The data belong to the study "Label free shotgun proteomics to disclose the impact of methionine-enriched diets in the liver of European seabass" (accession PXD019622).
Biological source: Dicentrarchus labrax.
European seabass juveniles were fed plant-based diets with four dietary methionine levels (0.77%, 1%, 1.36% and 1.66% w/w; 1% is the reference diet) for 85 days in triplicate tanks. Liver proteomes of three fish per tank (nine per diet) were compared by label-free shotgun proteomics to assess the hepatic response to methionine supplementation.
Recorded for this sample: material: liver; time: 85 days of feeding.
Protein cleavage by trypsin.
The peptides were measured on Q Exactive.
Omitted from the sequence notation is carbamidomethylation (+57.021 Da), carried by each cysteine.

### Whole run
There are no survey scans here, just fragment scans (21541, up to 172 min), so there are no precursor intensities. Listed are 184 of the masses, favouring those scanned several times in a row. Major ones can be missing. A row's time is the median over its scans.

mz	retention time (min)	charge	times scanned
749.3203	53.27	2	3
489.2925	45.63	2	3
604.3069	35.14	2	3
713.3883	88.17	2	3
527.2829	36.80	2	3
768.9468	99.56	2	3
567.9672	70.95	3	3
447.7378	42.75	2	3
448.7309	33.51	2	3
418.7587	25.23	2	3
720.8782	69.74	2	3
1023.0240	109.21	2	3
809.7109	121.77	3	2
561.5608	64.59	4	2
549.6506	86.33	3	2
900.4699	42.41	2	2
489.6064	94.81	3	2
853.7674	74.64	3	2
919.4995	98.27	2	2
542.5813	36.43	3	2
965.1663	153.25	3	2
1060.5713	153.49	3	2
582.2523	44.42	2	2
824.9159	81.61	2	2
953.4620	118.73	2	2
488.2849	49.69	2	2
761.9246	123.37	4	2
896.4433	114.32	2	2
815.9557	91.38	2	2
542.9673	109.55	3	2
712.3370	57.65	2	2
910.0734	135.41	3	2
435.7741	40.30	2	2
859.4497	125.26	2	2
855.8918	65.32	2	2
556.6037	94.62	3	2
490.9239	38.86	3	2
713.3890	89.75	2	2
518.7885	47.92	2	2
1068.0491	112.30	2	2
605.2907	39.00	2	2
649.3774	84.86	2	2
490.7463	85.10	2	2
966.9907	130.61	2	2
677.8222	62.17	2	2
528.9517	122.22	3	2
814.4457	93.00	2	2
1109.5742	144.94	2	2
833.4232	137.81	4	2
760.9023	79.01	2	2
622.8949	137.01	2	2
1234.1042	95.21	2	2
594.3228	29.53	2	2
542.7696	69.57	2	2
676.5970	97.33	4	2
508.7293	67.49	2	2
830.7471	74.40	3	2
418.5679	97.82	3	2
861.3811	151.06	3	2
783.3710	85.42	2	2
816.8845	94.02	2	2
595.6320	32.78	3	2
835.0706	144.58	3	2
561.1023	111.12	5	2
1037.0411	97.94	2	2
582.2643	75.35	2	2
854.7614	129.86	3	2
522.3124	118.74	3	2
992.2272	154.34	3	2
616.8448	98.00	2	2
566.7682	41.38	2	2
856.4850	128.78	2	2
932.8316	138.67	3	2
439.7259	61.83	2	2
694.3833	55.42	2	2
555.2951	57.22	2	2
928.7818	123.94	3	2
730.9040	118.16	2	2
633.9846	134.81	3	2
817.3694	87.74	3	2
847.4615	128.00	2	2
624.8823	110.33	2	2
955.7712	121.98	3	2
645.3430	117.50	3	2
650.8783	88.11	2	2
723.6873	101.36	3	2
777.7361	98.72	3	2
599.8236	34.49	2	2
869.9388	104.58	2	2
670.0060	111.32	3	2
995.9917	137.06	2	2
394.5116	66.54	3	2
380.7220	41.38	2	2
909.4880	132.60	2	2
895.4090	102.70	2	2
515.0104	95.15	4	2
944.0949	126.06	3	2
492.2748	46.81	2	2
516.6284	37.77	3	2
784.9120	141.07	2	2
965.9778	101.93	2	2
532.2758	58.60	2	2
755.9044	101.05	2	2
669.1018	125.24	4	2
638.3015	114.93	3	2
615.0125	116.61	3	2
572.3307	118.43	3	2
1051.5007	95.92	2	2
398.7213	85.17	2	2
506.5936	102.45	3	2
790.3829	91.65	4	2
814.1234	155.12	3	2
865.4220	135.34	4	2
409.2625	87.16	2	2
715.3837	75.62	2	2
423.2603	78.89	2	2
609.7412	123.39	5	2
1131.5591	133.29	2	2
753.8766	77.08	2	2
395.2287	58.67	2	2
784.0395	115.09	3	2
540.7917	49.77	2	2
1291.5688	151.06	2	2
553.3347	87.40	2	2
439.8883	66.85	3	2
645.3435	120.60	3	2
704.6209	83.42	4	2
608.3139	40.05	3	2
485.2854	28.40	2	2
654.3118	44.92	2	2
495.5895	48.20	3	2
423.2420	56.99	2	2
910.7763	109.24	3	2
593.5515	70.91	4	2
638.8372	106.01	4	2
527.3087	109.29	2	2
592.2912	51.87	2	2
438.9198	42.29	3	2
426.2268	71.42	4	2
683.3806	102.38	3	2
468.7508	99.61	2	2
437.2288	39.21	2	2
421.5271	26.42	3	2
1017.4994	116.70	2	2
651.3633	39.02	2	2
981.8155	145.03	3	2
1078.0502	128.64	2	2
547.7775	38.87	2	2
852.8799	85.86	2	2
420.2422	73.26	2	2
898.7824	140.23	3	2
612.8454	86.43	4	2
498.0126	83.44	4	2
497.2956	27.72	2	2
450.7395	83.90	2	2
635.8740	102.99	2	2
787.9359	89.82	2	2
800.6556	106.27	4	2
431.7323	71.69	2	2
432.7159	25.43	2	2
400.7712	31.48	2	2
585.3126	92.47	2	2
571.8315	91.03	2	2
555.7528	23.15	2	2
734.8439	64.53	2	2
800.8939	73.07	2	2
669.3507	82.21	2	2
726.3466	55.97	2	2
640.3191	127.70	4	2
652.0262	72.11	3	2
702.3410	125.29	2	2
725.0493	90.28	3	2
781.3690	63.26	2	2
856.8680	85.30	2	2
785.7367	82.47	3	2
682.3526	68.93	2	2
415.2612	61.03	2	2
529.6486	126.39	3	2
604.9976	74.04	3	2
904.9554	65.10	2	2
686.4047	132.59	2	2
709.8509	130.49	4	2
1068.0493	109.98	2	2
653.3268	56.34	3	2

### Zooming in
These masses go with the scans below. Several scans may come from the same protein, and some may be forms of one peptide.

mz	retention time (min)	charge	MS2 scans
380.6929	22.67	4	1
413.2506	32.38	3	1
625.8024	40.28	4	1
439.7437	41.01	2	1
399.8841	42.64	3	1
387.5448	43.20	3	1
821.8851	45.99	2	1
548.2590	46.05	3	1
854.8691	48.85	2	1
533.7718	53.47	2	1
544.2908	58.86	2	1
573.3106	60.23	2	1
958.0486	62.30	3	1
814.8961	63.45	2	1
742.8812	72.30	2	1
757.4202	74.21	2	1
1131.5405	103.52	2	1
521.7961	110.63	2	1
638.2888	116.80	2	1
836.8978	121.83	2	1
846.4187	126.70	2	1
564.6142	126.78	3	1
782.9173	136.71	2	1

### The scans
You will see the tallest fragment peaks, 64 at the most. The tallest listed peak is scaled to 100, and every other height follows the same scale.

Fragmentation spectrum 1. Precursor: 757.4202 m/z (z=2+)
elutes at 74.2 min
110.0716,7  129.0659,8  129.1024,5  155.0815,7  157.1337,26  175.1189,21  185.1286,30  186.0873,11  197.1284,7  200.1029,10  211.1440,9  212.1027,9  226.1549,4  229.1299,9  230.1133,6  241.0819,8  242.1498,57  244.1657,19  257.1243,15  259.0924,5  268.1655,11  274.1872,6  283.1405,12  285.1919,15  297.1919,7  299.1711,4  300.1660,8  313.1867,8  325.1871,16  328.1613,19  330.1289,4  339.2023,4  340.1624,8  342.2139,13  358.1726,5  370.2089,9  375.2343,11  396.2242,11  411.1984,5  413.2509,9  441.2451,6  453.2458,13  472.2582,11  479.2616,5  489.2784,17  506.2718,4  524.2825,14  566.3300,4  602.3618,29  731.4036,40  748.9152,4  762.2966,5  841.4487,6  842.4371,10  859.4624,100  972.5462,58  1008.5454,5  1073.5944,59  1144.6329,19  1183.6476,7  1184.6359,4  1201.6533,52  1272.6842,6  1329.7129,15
Identified fragments: no ion series assigned
Call: unknown

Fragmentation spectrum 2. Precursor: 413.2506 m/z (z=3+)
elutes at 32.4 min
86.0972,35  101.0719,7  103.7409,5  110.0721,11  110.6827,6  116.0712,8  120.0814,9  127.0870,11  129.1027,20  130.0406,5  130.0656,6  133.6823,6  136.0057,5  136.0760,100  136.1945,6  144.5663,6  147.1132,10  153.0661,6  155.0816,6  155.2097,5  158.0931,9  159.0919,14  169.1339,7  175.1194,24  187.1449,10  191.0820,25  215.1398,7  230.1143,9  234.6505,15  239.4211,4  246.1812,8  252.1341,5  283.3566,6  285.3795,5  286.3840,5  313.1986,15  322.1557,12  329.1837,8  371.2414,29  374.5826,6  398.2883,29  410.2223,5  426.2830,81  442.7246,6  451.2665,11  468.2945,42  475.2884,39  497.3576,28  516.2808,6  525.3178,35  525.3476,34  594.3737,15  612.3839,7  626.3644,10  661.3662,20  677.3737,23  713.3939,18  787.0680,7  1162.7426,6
Identified fragments:
  86.10 imm. L/I
  127.09 int(GP-CO)
  155.08 int(GP)
  158.09 y1-NH3
  175.12 y1
  234.65 y4++
  252.13 int(GPP)
  313.20 b3
  371.24 y3
  398.29 a4
  426.28 b4
  451.27 y4-NH3
  468.29 y4
  497.36 a5
  525.32 y5
  525.35 b5
  594.37 b6-H2O
  612.38 b6
  626.36 y6
  713.39 y7
Call: RVGLVSTGPPVR (prob. 0.99)

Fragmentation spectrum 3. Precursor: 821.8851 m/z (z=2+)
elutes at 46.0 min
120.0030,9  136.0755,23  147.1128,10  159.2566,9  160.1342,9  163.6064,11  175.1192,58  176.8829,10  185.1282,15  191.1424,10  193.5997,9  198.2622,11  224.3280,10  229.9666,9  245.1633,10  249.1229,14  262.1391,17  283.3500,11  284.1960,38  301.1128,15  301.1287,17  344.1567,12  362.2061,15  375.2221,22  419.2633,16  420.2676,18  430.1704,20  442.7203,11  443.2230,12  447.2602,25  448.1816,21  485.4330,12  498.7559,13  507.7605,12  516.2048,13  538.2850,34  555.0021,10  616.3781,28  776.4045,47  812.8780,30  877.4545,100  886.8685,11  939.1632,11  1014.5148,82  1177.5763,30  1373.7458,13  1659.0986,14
Identified fragments:
  136.08 imm. Y
  175.12 y1
  301.11 b4-H2O
  301.13 int(YH)
  448.18 b5-H2O
  498.76 y9-H2O++
  507.76 y9++
  616.38 y6
  776.40 y7
  812.88 parent-H2O++
  877.45 y8
  1014.51 y9
  1177.58 y10
Call: SGSSFYHTCGGTLIR (prob. 0.90)

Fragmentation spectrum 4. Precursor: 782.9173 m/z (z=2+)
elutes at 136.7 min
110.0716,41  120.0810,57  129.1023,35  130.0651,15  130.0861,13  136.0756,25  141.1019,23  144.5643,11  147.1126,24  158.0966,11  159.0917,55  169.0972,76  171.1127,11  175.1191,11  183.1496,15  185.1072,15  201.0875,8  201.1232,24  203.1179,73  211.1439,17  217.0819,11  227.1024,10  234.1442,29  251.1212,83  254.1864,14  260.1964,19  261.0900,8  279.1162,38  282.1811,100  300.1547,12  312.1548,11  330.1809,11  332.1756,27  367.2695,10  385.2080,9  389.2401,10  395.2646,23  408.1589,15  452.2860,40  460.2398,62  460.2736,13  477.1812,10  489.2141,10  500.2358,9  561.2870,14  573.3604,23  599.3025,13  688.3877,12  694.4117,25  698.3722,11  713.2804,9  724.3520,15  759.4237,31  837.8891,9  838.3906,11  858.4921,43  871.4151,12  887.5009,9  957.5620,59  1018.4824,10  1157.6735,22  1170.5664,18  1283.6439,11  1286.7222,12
Identified fragments:
  120.08 imm. F
  129.10 y1-H2O
  130.09 y1-NH3
  147.11 y1
  251.12 a2
  260.20 y2
  279.12 b2
  300.15 int(ADI)
  385.21 int(VVAD)
  389.24 y3
  408.16 b3
  460.27 y4
  477.18 b4-H2O
  573.36 y5
  688.39 y6
  759.42 y7
  858.49 y8
  957.56 y9
  1157.67 y11
  1286.72 y12
Call: FMESLVVADIAELK (prob. 0.99)

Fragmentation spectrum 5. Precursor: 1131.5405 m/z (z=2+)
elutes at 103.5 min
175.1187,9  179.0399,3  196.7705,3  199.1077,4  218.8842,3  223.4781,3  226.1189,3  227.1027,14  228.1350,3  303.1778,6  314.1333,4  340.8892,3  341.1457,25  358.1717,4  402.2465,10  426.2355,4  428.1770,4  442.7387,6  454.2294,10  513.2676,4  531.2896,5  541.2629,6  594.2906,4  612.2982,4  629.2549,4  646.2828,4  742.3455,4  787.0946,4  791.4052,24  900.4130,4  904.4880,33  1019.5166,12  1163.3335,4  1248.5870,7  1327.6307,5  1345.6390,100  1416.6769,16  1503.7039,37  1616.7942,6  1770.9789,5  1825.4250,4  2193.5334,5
Identified fragments:
  175.12 y1
  199.11 int(PE-CO)
  226.12 int(APG)
  227.10 int(PE)
  228.14 int(NL)
  303.18 y2
  314.13 int(SPE)
  341.15 int(PEN)
  402.25 y3
  428.18 int(SPEN)
  454.23 int(PENL)
  531.29 y4
  541.26 int(PENLS)
  612.30 int(PENLSA)
  629.25 b6-NH3
  646.28 b6
  742.35 b7-NH3
  791.41 y6
  900.41 b9-NH3
  904.49 y7
  1019.52 y8
  1248.59 y11
  1327.63 y12-H2O
  1345.64 y12
  1416.68 y13
  1503.70 y14
  1616.79 y15
Call: AFSPENLSAPGGDDLPYEVQR (prob. 0.99)

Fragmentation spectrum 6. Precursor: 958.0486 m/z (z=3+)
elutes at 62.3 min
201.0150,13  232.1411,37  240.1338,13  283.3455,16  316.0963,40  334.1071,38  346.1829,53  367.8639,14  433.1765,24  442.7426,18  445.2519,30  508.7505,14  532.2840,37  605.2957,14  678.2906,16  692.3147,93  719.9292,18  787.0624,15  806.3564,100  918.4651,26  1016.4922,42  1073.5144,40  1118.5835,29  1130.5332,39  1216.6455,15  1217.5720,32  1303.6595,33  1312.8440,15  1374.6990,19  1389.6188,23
Identified fragments:
  232.14 y2
  316.10 b3-H2O
  334.11 b3
  346.18 y3
  433.18 b4
  445.25 y4
  508.75 y9++
  532.28 y5
  692.31 y6
  806.36 y7
  1016.49 y9
  1073.51 y10
  1130.53 y11
  1217.57 y12
  1389.62 y14
Call: DSMVCAGGGSESGCQGDSGGPLNCSVNGR (prob. 0.90)

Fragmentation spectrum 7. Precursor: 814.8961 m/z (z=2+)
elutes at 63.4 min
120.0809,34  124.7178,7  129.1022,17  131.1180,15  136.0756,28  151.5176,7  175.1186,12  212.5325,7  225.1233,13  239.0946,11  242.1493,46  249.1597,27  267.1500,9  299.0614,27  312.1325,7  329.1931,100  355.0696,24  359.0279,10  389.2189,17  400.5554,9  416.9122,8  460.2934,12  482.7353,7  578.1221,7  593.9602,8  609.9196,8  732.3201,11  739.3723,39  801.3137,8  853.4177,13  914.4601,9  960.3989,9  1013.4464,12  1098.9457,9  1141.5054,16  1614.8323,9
Identified fragments: no ion series assigned
Call: no peptide assigned

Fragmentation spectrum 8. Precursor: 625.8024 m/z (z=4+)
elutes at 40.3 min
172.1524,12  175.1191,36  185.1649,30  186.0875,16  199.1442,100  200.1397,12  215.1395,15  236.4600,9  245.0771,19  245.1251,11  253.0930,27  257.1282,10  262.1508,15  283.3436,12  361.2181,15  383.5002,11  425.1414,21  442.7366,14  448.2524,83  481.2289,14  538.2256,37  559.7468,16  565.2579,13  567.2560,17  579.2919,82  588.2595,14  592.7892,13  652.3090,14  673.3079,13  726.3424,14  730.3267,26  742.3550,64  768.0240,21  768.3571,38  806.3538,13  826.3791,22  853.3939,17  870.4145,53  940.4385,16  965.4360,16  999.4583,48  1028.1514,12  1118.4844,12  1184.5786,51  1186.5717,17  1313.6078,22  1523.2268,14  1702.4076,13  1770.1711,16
Identified fragments:
  175.12 y1
  199.14 b2
  245.13 y2-NH3
  253.09 int(DH)
  262.15 y2
  361.22 y3
  425.14 int(GDHD)
  448.25 y4
  579.29 y5
  592.79 y10++
  730.33 y19+++
  742.36 y6
  768.02 y20+++
  768.36 y20+++ isotope
  826.38 y14++
  853.39 y7-NH3
  870.41 y7
  940.44 y16++
  999.46 y8
  1184.58 y10
  1313.61 y11
Call: VVLGDHDINSHEGKEQYMSVSR (prob. 0.99)

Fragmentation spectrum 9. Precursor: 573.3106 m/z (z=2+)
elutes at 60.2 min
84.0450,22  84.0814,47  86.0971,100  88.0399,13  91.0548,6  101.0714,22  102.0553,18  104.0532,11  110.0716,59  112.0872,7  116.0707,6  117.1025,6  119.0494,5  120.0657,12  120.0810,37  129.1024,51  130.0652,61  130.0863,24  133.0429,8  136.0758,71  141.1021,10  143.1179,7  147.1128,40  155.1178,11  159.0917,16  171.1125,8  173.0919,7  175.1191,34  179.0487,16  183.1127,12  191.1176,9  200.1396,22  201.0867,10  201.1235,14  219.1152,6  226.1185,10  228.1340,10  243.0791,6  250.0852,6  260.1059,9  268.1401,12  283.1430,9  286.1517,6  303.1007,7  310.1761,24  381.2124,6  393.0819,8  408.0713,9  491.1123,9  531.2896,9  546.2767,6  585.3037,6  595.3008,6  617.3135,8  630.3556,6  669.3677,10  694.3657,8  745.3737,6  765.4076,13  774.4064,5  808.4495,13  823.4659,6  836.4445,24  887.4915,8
Identified fragments:
  84.05 a1
  84.08 imm. K-NH3
  101.07 imm. Q
  104.05 imm. M
  112.09 imm. R-NH3
  129.10 y1-H2O
  130.09 y1-NH3
  136.08 imm. Y
  147.11 y1
  268.14 b2
  310.18 y2
  381.21 y3
  595.30 b5
  694.37 b6
  765.41 b7
  808.45 a8
  836.44 b8
Call: (pyro)-QRVPMVAAYK (prob. 0.99)

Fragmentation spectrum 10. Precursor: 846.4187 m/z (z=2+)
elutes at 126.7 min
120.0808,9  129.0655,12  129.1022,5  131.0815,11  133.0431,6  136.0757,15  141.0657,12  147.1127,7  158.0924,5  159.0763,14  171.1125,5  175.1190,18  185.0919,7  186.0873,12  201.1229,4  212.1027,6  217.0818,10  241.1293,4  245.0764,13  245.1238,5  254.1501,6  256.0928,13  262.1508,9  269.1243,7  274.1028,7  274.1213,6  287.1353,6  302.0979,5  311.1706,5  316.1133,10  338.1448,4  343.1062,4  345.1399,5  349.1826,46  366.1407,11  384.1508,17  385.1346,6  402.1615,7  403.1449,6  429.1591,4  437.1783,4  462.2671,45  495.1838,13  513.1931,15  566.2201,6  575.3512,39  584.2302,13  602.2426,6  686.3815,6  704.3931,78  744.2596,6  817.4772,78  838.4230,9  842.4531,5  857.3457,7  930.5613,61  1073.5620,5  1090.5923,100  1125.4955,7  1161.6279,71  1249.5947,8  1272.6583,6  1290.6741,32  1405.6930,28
Identified fragments:
  129.07 b2
  131.08 int(GT-CO)
  133.04 imm. C(cam)
  141.07 int(GT-H2O)
  158.09 a3
  159.08 int(GT)
  175.12 y1
  186.09 b3
  201.12 int(LS)
  217.08 int(TD)
  245.08 int(DE)
  245.12 y2-NH3
  256.09 int(GTD-H2O)
  262.15 y2
  269.12 b4-H2O
  274.10 int(GTD)
  274.12 int(CL)
  287.14 b4
  316.11 int(DEA)
  345.14 int(AGTD)
  349.18 y3
  384.15 b5-H2O
  402.16 b5
  403.14 int(GTDE)
  462.27 y4
  513.19 b6-H2O
  575.35 y5
  584.23 b7-H2O
  602.24 b7
  686.38 y6-H2O
  704.39 y6
  744.26 b8-H2O
  817.48 y7
  857.35 b9-H2O
  930.56 y8
  1073.56 y9-NH3
  1090.59 y9
  1161.63 y10
  1272.66 y11-H2O
  1290.67 y11
  1405.69 y12
Call: GAGTDEACLIEILSSR (prob. 0.99)

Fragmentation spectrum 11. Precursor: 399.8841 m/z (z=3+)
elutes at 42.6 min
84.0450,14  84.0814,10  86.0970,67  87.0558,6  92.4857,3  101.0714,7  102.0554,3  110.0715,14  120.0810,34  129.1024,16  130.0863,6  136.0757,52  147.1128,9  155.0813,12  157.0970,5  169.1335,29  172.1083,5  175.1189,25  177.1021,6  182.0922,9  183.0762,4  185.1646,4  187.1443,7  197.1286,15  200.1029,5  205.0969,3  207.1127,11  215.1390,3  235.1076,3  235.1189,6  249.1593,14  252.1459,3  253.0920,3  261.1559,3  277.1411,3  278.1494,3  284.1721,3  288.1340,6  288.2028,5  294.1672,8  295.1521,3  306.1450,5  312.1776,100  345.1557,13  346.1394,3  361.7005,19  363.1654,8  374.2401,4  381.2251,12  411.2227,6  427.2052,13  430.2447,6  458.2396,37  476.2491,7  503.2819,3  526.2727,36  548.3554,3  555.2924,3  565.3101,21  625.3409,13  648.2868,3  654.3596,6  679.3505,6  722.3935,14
Identified fragments:
  84.05 imm. Q-NH3
  86.10 imm. L/I
  101.07 a1
  110.07 imm. H
  136.08 imm. Y
  169.13 int(PV-CO)
  172.11 a2
  175.12 y1
  182.09 b2-H2O
  183.08 b2-NH3
  197.13 int(PV)
  200.10 b2
  207.11 int(AY-CO)
  235.11 int(AY)
  253.09 int(DH)
  294.17 y2-H2O
  295.15 y2-NH3
  312.18 y2
  345.16 b3-H2O
  346.14 b3-NH3
  361.70 y6++
  363.17 b3
  411.22 int(PVVD)
  427.21 y3
  458.24 b4-H2O
  476.25 b4
  526.27 y4
  555.29 b5-H2O
  625.34 y5
  654.36 b6-H2O
  722.39 y6
Call: QAYLPVVDHR (prob. 0.99)

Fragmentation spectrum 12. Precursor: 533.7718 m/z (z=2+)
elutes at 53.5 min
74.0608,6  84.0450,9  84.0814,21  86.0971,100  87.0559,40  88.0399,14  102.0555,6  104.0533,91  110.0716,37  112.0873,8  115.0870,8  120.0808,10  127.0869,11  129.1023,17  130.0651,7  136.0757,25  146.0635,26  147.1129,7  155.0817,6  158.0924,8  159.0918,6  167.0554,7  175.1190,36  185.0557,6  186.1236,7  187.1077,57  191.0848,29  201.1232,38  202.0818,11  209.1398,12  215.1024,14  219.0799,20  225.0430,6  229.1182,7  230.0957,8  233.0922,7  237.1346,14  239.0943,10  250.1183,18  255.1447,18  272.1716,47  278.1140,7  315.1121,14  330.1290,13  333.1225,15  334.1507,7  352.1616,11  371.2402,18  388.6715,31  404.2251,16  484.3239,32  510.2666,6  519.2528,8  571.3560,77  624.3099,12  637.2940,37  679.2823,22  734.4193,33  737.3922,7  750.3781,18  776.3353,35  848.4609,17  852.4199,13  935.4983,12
Identified fragments:
  86.10 imm. L/I
  87.06 imm. N
  104.05 imm. M
  112.09 imm. R-NH3
  136.08 imm. Y
  158.09 y1-NH3
  175.12 y1
  191.08 a2
  201.12 int(SL)
  202.08 int(SN)
  219.08 b2
  250.12 int(NY-CO)
  255.14 y2-NH3
  272.17 y2
  278.11 int(NY)
  315.11 b3-H2O
  333.12 b3
  371.24 y3
  484.32 y4
  571.36 y5
  734.42 y6
  848.46 y7
  935.50 y8
Call: MSNYSLVPR (prob. 0.99)
Apparently also in the isolation window: HVDIGDLAPCDTQR/3 at m/z 532.92, with b2 237.13, b3 352.16, y3 404.23, y4 519.25, b6 637.29, y5 679.28, b7 750.38, y6 776.34

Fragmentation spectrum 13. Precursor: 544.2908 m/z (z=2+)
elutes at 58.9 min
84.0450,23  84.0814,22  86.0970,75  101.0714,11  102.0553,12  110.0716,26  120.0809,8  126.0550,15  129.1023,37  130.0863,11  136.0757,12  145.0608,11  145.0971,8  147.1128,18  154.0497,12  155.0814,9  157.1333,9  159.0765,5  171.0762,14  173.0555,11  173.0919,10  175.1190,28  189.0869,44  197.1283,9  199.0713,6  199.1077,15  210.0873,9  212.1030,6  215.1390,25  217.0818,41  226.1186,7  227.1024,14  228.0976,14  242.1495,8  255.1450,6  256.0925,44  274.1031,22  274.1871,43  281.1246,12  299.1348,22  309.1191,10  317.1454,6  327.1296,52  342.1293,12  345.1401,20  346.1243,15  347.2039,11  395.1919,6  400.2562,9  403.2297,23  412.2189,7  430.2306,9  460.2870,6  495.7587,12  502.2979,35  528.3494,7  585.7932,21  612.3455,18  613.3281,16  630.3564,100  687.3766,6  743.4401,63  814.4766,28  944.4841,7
Identified fragments:
  84.05 imm. E-H2O
  86.10 imm. L/I
  101.07 imm. Q
  102.06 imm. E
  145.06 a2
  145.10 int(TA-CO)
  155.08 int(TA-H2O)
  159.08 int(GT)
  173.06 b2
  173.09 int(TA)
  175.12 y1
  242.15 int(IQ)
  256.09 b3-H2O
  274.10 b3
  274.19 y2
  317.15 a4
  327.13 b4-H2O
  345.14 b4
  403.23 y3
  502.30 y4
  612.35 y5-H2O
  613.33 y5-NH3
  630.36 y5
  743.44 y6
  814.48 y7
Call: N(deam)GTAIQVEVR (prob. 0.99)

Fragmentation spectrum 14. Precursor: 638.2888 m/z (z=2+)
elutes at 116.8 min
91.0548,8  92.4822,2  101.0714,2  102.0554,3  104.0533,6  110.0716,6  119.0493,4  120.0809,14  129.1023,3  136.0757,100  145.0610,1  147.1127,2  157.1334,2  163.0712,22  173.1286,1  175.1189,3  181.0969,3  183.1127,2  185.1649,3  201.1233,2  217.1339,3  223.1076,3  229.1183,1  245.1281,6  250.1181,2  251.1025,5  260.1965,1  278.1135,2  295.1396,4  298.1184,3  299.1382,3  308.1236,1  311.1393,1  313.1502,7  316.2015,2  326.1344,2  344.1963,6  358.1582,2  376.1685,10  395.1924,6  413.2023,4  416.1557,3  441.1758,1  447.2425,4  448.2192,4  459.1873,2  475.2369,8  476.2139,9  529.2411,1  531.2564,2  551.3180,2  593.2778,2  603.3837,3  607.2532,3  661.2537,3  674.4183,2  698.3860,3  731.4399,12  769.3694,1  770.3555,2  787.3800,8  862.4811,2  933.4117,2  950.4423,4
Identified fragments:
  104.05 imm. M
  120.08 imm. F
  136.08 imm. Y
  145.06 y2-H2O
  163.07 y2
  217.13 int(PF-CO)
  223.11 int(YS-CO)
  245.13 int(PF)
  250.12 int(NY-CO)
  251.10 int(YS)
  278.11 int(NY)
  295.14 int(PTN-H2O)
  308.12 y3-H2O
  313.15 int(PTN)
  326.13 y3
  344.20 int(PFV)
  358.16 b3-H2O
  376.17 b3
  441.18 int(NYY)
  447.24 a4
  475.24 b4
  476.21 int(PTNY)
  769.37 b7-H2O
  770.36 b7-NH3
  787.38 b7
  933.41 b8-NH3
  950.44 b8
Call: MPFVPTNYYSG (prob. 0.99)

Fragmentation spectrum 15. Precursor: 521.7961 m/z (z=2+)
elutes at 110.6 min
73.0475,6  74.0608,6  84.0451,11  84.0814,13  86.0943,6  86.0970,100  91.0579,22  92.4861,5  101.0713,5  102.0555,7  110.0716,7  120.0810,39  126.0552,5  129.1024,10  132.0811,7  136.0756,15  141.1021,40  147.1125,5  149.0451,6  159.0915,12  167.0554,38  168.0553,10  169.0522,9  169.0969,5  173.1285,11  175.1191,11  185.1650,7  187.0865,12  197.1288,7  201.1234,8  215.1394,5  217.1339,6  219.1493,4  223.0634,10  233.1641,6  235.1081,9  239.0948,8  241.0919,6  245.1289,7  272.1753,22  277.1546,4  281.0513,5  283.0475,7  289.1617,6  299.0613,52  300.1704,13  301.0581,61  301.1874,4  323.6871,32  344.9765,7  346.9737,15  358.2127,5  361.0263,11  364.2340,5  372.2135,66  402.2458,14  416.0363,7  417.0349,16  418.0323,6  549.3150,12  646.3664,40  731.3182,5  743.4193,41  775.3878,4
Identified fragments:
  86.10 imm. L/I
  120.08 imm. F
  159.09 imm. W
  175.12 y1
  217.13 int(PF-CO)
  245.13 int(PF)
  272.18 a2
  289.16 y3
  300.17 b2
  323.69 y6++
  358.21 int(PFI)
  372.21 y7++
  402.25 y4
  549.32 y5
  646.37 y6
  743.42 y7
Call: LWPPFIGGR (prob. 0.99)

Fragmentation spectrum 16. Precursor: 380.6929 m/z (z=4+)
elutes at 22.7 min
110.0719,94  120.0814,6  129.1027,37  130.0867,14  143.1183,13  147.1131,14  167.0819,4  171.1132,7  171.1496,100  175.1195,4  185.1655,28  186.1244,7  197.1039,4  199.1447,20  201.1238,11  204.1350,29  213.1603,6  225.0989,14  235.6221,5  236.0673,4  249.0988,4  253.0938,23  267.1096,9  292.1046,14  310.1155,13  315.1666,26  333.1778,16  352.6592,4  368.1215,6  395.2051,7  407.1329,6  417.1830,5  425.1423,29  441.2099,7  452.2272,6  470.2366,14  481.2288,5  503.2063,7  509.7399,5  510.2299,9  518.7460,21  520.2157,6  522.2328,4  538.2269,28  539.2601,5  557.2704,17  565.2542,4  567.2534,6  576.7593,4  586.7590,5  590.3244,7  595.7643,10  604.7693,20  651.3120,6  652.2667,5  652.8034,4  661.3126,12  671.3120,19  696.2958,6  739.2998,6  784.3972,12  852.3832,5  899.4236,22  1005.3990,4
Against scan 8, this peptide measures about 980.44 Da lighter. Recurring here: that scan's b2. Moved by the same mass, divided by the ion's charge: that scan's y10 to 204.14 (y2 here), y11 to 333.18 (y3 here), y20+++ to 441.21 (y12+++ here).
Identified fragments:
  110.07 imm. H
  129.10 y1-H2O
  130.09 y1-NH3
  143.12 int(LG-CO)
  147.11 y1
  171.11 int(LG)
  171.15 a2
  185.17 int(VL-CO)
  186.12 y2-H2O
  197.10 int(SH-CO)
  199.14 b2
  204.14 y2
  213.16 int(VL)
  225.10 int(SH)
  235.62 y4++
  249.10 int(HE-H2O)
  253.09 int(DH)
  267.11 int(HE)
  310.12 int(GDH)
  315.17 y3-H2O
  333.18 y3
  368.12 int(DHD)
  425.14 int(GDHD)
  441.21 y12+++
  452.23 y4-H2O
  470.24 y4
  509.74 y9-H2O++
  510.23 y9-NH3++
  518.75 y9++
  539.26 y5-H2O
  557.27 y5
  567.25 y10-H2O++
  595.76 y11-H2O++
  604.77 y11++
  652.80 y12-NH3++
  661.31 y12++
  671.31 y6
  784.40 y7
  899.42 y8
Call: VVLGDHDINSHEGK (prob. 0.99)

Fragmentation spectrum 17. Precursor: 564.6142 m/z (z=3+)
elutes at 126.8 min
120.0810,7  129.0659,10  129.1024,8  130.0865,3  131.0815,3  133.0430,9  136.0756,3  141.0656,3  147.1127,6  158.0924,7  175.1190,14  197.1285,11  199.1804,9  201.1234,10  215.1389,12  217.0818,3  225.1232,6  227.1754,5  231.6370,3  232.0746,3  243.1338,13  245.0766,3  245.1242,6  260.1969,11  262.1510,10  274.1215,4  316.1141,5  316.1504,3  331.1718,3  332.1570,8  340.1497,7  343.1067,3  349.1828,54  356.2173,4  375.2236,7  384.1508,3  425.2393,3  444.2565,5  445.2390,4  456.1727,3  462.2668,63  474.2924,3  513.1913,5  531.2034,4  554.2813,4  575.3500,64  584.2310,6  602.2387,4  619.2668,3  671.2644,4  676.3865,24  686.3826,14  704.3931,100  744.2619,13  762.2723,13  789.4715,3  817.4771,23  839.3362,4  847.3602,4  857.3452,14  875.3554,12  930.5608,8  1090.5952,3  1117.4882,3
Same neutral mass as scan 10, in a different charge state and at about the same time. Shared peaks include that scan's y2, y3, y4, y5, y6, y7, y8 and y9.
Identified fragments:
  129.07 b2
  133.04 imm. C(cam)
  158.09 a3
  175.12 y1
  199.18 int(LI-CO)
  201.12 int(LS)
  215.14 int(IE-CO)
  217.08 int(TD)
  225.12 int(IE-H2O)
  227.18 int(LI)
  231.64 y4++
  232.07 int(AC)
  243.13 int(IE)
  245.08 int(DE)
  245.12 y2-NH3
  262.15 y2
  274.12 int(CL)
  316.11 int(DEA)
  331.17 y3-H2O
  332.16 y3-NH3
  349.18 y3
  356.22 int(LIE)
  384.15 b5-H2O
  444.26 y4-H2O
  445.24 y4-NH3
  462.27 y4
  513.19 b6-H2O
  531.20 b6
  575.35 y5
  584.23 b7-H2O
  602.24 b7
  686.38 y6-H2O
  704.39 y6
  744.26 b8-H2O
  762.27 b8
  817.48 y7
  847.36 a9
  857.35 b9-H2O
  875.36 b9
  930.56 y8
  1090.60 y9
  1117.49 b11
Call: GAGTDEACLIEILSSR (prob. 0.99)

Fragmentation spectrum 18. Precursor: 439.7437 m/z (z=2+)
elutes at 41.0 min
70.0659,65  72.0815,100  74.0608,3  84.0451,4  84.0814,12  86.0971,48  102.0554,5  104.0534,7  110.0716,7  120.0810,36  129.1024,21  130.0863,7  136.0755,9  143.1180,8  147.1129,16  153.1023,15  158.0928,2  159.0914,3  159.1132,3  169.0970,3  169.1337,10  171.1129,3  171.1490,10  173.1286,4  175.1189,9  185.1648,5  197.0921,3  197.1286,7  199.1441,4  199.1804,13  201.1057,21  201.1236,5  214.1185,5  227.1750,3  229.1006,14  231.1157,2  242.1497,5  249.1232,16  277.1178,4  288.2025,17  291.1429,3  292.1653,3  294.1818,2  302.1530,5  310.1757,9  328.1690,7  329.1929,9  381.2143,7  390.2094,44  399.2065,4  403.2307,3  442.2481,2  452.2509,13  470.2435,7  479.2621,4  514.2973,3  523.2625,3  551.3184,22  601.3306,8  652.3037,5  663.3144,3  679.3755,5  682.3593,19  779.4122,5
Against scan 9, the neutral mass is about 267.13 Da lighter. Recurring here: that scan's y1, y2 and y3. Shifted by that mass: scan 9's b5 to 328.17 (b3 here).
Identified fragments:
  70.07 imm. P
  72.08 imm. V
  84.08 imm. K-NH3
  104.05 imm. M
  129.10 y1-H2O
  130.09 y1-NH3
  136.08 imm. Y
  143.12 int(VA-CO)
  147.11 y1
  169.13 a2
  171.11 int(VA)
  197.13 b2
  201.11 int(PM-CO)
  229.10 int(PM)
  231.12 int(MV)
  242.15 int(VAA)
  292.17 y2-H2O
  302.15 int(MVA)
  310.18 y2
  328.17 b3
  381.21 y3
  390.21 y7++
  399.21 int(PMVA)
  452.25 y4
  470.24 int(PMVAA)
  551.32 y5
  682.36 y6
  779.41 y7
Call: VPMVAAYK (prob. 0.99)

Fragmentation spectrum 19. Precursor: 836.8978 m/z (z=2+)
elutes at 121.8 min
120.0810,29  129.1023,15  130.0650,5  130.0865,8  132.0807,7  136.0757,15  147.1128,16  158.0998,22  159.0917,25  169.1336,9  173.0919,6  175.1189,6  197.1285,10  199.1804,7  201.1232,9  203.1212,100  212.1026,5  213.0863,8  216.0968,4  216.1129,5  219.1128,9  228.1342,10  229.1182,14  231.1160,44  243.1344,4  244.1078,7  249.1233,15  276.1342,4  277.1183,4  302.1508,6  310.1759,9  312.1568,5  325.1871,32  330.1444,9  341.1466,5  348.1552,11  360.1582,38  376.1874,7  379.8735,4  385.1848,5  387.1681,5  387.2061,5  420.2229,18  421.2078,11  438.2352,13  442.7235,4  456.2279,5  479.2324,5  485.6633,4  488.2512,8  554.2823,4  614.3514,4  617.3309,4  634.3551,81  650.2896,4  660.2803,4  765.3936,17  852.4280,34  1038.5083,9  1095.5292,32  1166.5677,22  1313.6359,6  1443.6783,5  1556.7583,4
Identified fragments:
  120.08 imm. F
  129.10 y1-H2O
  130.09 y1-NH3
  136.08 imm. Y
  147.11 y1
  159.09 imm. W
  169.13 int(PV-CO)
  197.13 int(PV)
  201.12 int(VE-CO)
  203.12 a2
  216.11 int(GW-CO)
  219.11 int(FA)
  228.13 int(VQ)
  229.12 int(VE)
  231.12 b2
  244.11 int(GW)
  249.12 int(EF-CO)
  276.13 int(FAG)
  277.12 int(EF)
  310.18 y2
  325.19 int(PVQ)
  330.14 int(EFA-H2O)
  348.16 int(EFA)
  360.16 b3
  376.19 int(VEF)
  420.22 y3-H2O
  421.21 y3-NH3
  438.24 y3
  456.23 int(MPVQ)
  488.25 int(PVQY)
  617.33 y5-NH3
  634.36 y5
  765.39 y6
  852.43 y7
  1038.51 y8
  1095.53 y9
  1166.57 y10
  1313.64 y11
Call: MVEFAGWSMPVQYK (prob. 0.99)

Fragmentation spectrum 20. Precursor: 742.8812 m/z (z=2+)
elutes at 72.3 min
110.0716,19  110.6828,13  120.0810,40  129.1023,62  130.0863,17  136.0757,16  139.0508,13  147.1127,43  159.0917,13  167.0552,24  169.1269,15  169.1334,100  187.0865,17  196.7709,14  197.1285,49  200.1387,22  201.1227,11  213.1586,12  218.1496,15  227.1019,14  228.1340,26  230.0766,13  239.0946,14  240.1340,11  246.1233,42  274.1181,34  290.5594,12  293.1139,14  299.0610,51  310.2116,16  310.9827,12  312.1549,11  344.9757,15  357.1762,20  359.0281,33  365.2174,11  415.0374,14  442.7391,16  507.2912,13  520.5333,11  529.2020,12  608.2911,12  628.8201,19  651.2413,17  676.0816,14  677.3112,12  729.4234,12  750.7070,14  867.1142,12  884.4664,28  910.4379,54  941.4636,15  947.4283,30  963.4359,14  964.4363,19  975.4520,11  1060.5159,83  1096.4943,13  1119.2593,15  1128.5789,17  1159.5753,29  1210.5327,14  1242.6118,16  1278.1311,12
Identified fragments:
  120.08 imm. F
  129.10 y1-H2O
  130.09 y1-NH3
  136.08 imm. Y
  147.11 y1
  200.14 y2-H2O
  201.12 y2-NH3
  218.15 y2
  365.22 y3
  507.29 y5
  941.46 y9
  1242.61 y12
Call: KNVAMGYVDAAFAK (prob. 0.99)

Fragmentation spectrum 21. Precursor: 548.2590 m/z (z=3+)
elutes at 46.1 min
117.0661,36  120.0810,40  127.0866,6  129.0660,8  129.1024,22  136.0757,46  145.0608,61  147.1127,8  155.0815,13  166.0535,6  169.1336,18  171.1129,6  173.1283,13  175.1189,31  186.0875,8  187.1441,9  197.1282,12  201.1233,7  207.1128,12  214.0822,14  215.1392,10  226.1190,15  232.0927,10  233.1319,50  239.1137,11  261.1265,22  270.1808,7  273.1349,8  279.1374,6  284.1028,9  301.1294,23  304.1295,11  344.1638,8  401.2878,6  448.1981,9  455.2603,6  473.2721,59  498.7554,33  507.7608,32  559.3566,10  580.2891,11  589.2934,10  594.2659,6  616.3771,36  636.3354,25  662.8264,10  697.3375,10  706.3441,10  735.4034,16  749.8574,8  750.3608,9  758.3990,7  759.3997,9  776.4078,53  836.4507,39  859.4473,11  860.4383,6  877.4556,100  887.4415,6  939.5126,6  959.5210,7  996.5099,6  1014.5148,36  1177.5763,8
The same neutral mass as scan 3, at another charge and at about the same time. The peaks in common include scan 3's y1, y6, y7, y8, y9, y9++ and y10.
Identified fragments:
  117.07 a2
  120.08 imm. F
  136.08 imm. Y
  145.06 b2
  175.12 y1
  187.14 int(TL-CO)
  197.13 int(TL-H2O)
  214.08 b3-H2O
  215.14 int(TL)
  232.09 b3
  239.11 int(HT)
  273.13 int(YH-CO)
  301.13 int(YH)
  401.29 y3
  448.20 int(FYH)
  498.76 y9-H2O++
  507.76 y9++
  559.36 y5
  580.29 y10-H2O++
  589.29 y10++
  616.38 y6
  662.83 y11++
  697.34 y12-H2O++
  706.34 y12++
  749.86 y13++
  750.36 y13++ isotope
  758.40 y7-H2O
  776.41 y7
  859.45 y8-H2O
  877.46 y8
  996.51 y9-H2O
  1014.51 y9
  1177.58 y10
Call: SGSSFYHTCGGTLIR (prob. 0.99)

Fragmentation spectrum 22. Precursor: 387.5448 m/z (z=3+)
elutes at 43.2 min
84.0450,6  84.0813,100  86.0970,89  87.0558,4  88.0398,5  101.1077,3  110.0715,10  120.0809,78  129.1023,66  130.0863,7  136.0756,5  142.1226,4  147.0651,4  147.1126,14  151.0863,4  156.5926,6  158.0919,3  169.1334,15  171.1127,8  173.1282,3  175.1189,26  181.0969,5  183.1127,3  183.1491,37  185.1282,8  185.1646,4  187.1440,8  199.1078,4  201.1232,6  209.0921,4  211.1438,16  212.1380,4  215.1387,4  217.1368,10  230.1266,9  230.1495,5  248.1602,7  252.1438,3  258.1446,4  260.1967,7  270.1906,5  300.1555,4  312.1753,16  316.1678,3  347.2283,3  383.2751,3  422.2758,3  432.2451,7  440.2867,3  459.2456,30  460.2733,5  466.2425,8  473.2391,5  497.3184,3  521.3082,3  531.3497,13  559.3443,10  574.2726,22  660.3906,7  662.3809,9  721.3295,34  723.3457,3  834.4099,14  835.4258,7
Identified fragments:
  84.08 imm. K-NH3
  86.10 imm. L/I
  88.04 imm. D
  101.11 a1
  110.07 imm. H
  120.08 imm. F
  156.59 y2++
  158.09 y1-NH3
  171.11 int(TP-CO)
  175.12 y1
  181.10 int(TP-H2O)
  183.15 int(PL-CO)
  199.11 int(TP)
  211.14 int(PL)
  212.14 b2-H2O
  230.13 y3++
  230.15 b2
  312.18 y2
  422.28 b4-H2O
  440.29 b4
  459.25 y3
  466.24 y7++
  473.24 int(PLFD)
  574.27 y4
Call: KTPLFDFHR (prob. 0.99)

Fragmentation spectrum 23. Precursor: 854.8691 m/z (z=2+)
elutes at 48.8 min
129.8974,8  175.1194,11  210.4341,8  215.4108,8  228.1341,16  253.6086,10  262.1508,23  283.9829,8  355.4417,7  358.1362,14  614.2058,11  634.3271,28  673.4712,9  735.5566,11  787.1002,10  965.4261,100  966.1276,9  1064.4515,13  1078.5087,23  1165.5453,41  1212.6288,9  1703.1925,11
Identified fragments:
  175.12 y1
  358.14 b4
  614.21 b7-NH3
  634.33 y5
  965.43 y8
  1078.51 y9
  1165.55 y10
Call: AGNDGESIGNCPFSQR (prob. 0.90)

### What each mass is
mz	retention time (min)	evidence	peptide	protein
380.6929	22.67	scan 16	VVLGDHDINSHEGK	ELA3
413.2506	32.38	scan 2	RVGLVSTGPPVR	amt
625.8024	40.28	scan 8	VVLGDHDINSHEGKEQYMSVSR	ELA3
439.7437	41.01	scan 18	VPMVAAYK	ANXA11B
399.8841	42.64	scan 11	QAYLPVVDHR	ELA3
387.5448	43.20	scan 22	KTPLFDFHR	amt
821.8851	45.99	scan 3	SGSSFYHTCGGTLIR	ELA3
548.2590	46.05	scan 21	SGSSFYHTCGGTLIR	ELA3
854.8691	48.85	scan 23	AGNDGESIGNCPFSQR	clic5b
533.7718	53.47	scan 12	MSNYSLVPR	Sulfotransferase (A0A8C4HRN8)
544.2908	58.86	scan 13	N(deam)GTAIQVEVR	amt
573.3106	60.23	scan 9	(pyro)-QRVPMVAAYK	ANXA11B
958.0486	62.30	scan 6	DSMVCAGGGSESGCQGDSGGPLNCSVNGR	ELA3
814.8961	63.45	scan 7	unknown	-
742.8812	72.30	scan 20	KNVAMGYVDAAFAK	amt
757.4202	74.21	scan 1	unknown	-
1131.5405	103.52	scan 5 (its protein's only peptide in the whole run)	AFSPENLSAPGGDDLPYEVQR	aspa (rests on one peptide)
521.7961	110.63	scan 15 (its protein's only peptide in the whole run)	LWPPFIGGR	Uncharacterized protein (A0A8P4K7N2) (rests on one peptide)
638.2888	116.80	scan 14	MPFVPTNYYSG	amt
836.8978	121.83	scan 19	MVEFAGWSMPVQYK	amt
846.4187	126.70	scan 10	GAGTDEACLIEILSSR	ANXA11B
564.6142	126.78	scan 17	GAGTDEACLIEILSSR	ANXA11B
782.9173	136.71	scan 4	FMESLVVADIAELK	amt

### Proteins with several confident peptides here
- Scans 2, 4, 13, 14, 19, 20 and 22: 7 peptides of Aminomethyltransferase (amt, A0A8P4G6J8). These scans cover residues 112-120, 126-139, 174-187, 397-408, 435-458 and 469-479 of its 479 residues.
- Scans 3, 6, 8, 11, 16 and 21: 5 peptides of pancreatic elastase (ELA3, E6ZF37). These scans cover residues 55-69, 88-109, 180-189 and 203-231 of its 286 residues.
- Scans 9, 10, 17 and 18: 3 peptides of Annexin (ANXA11B, E6ZHH6). These scans cover residues 233-242 and 286-301 of its 504 residues.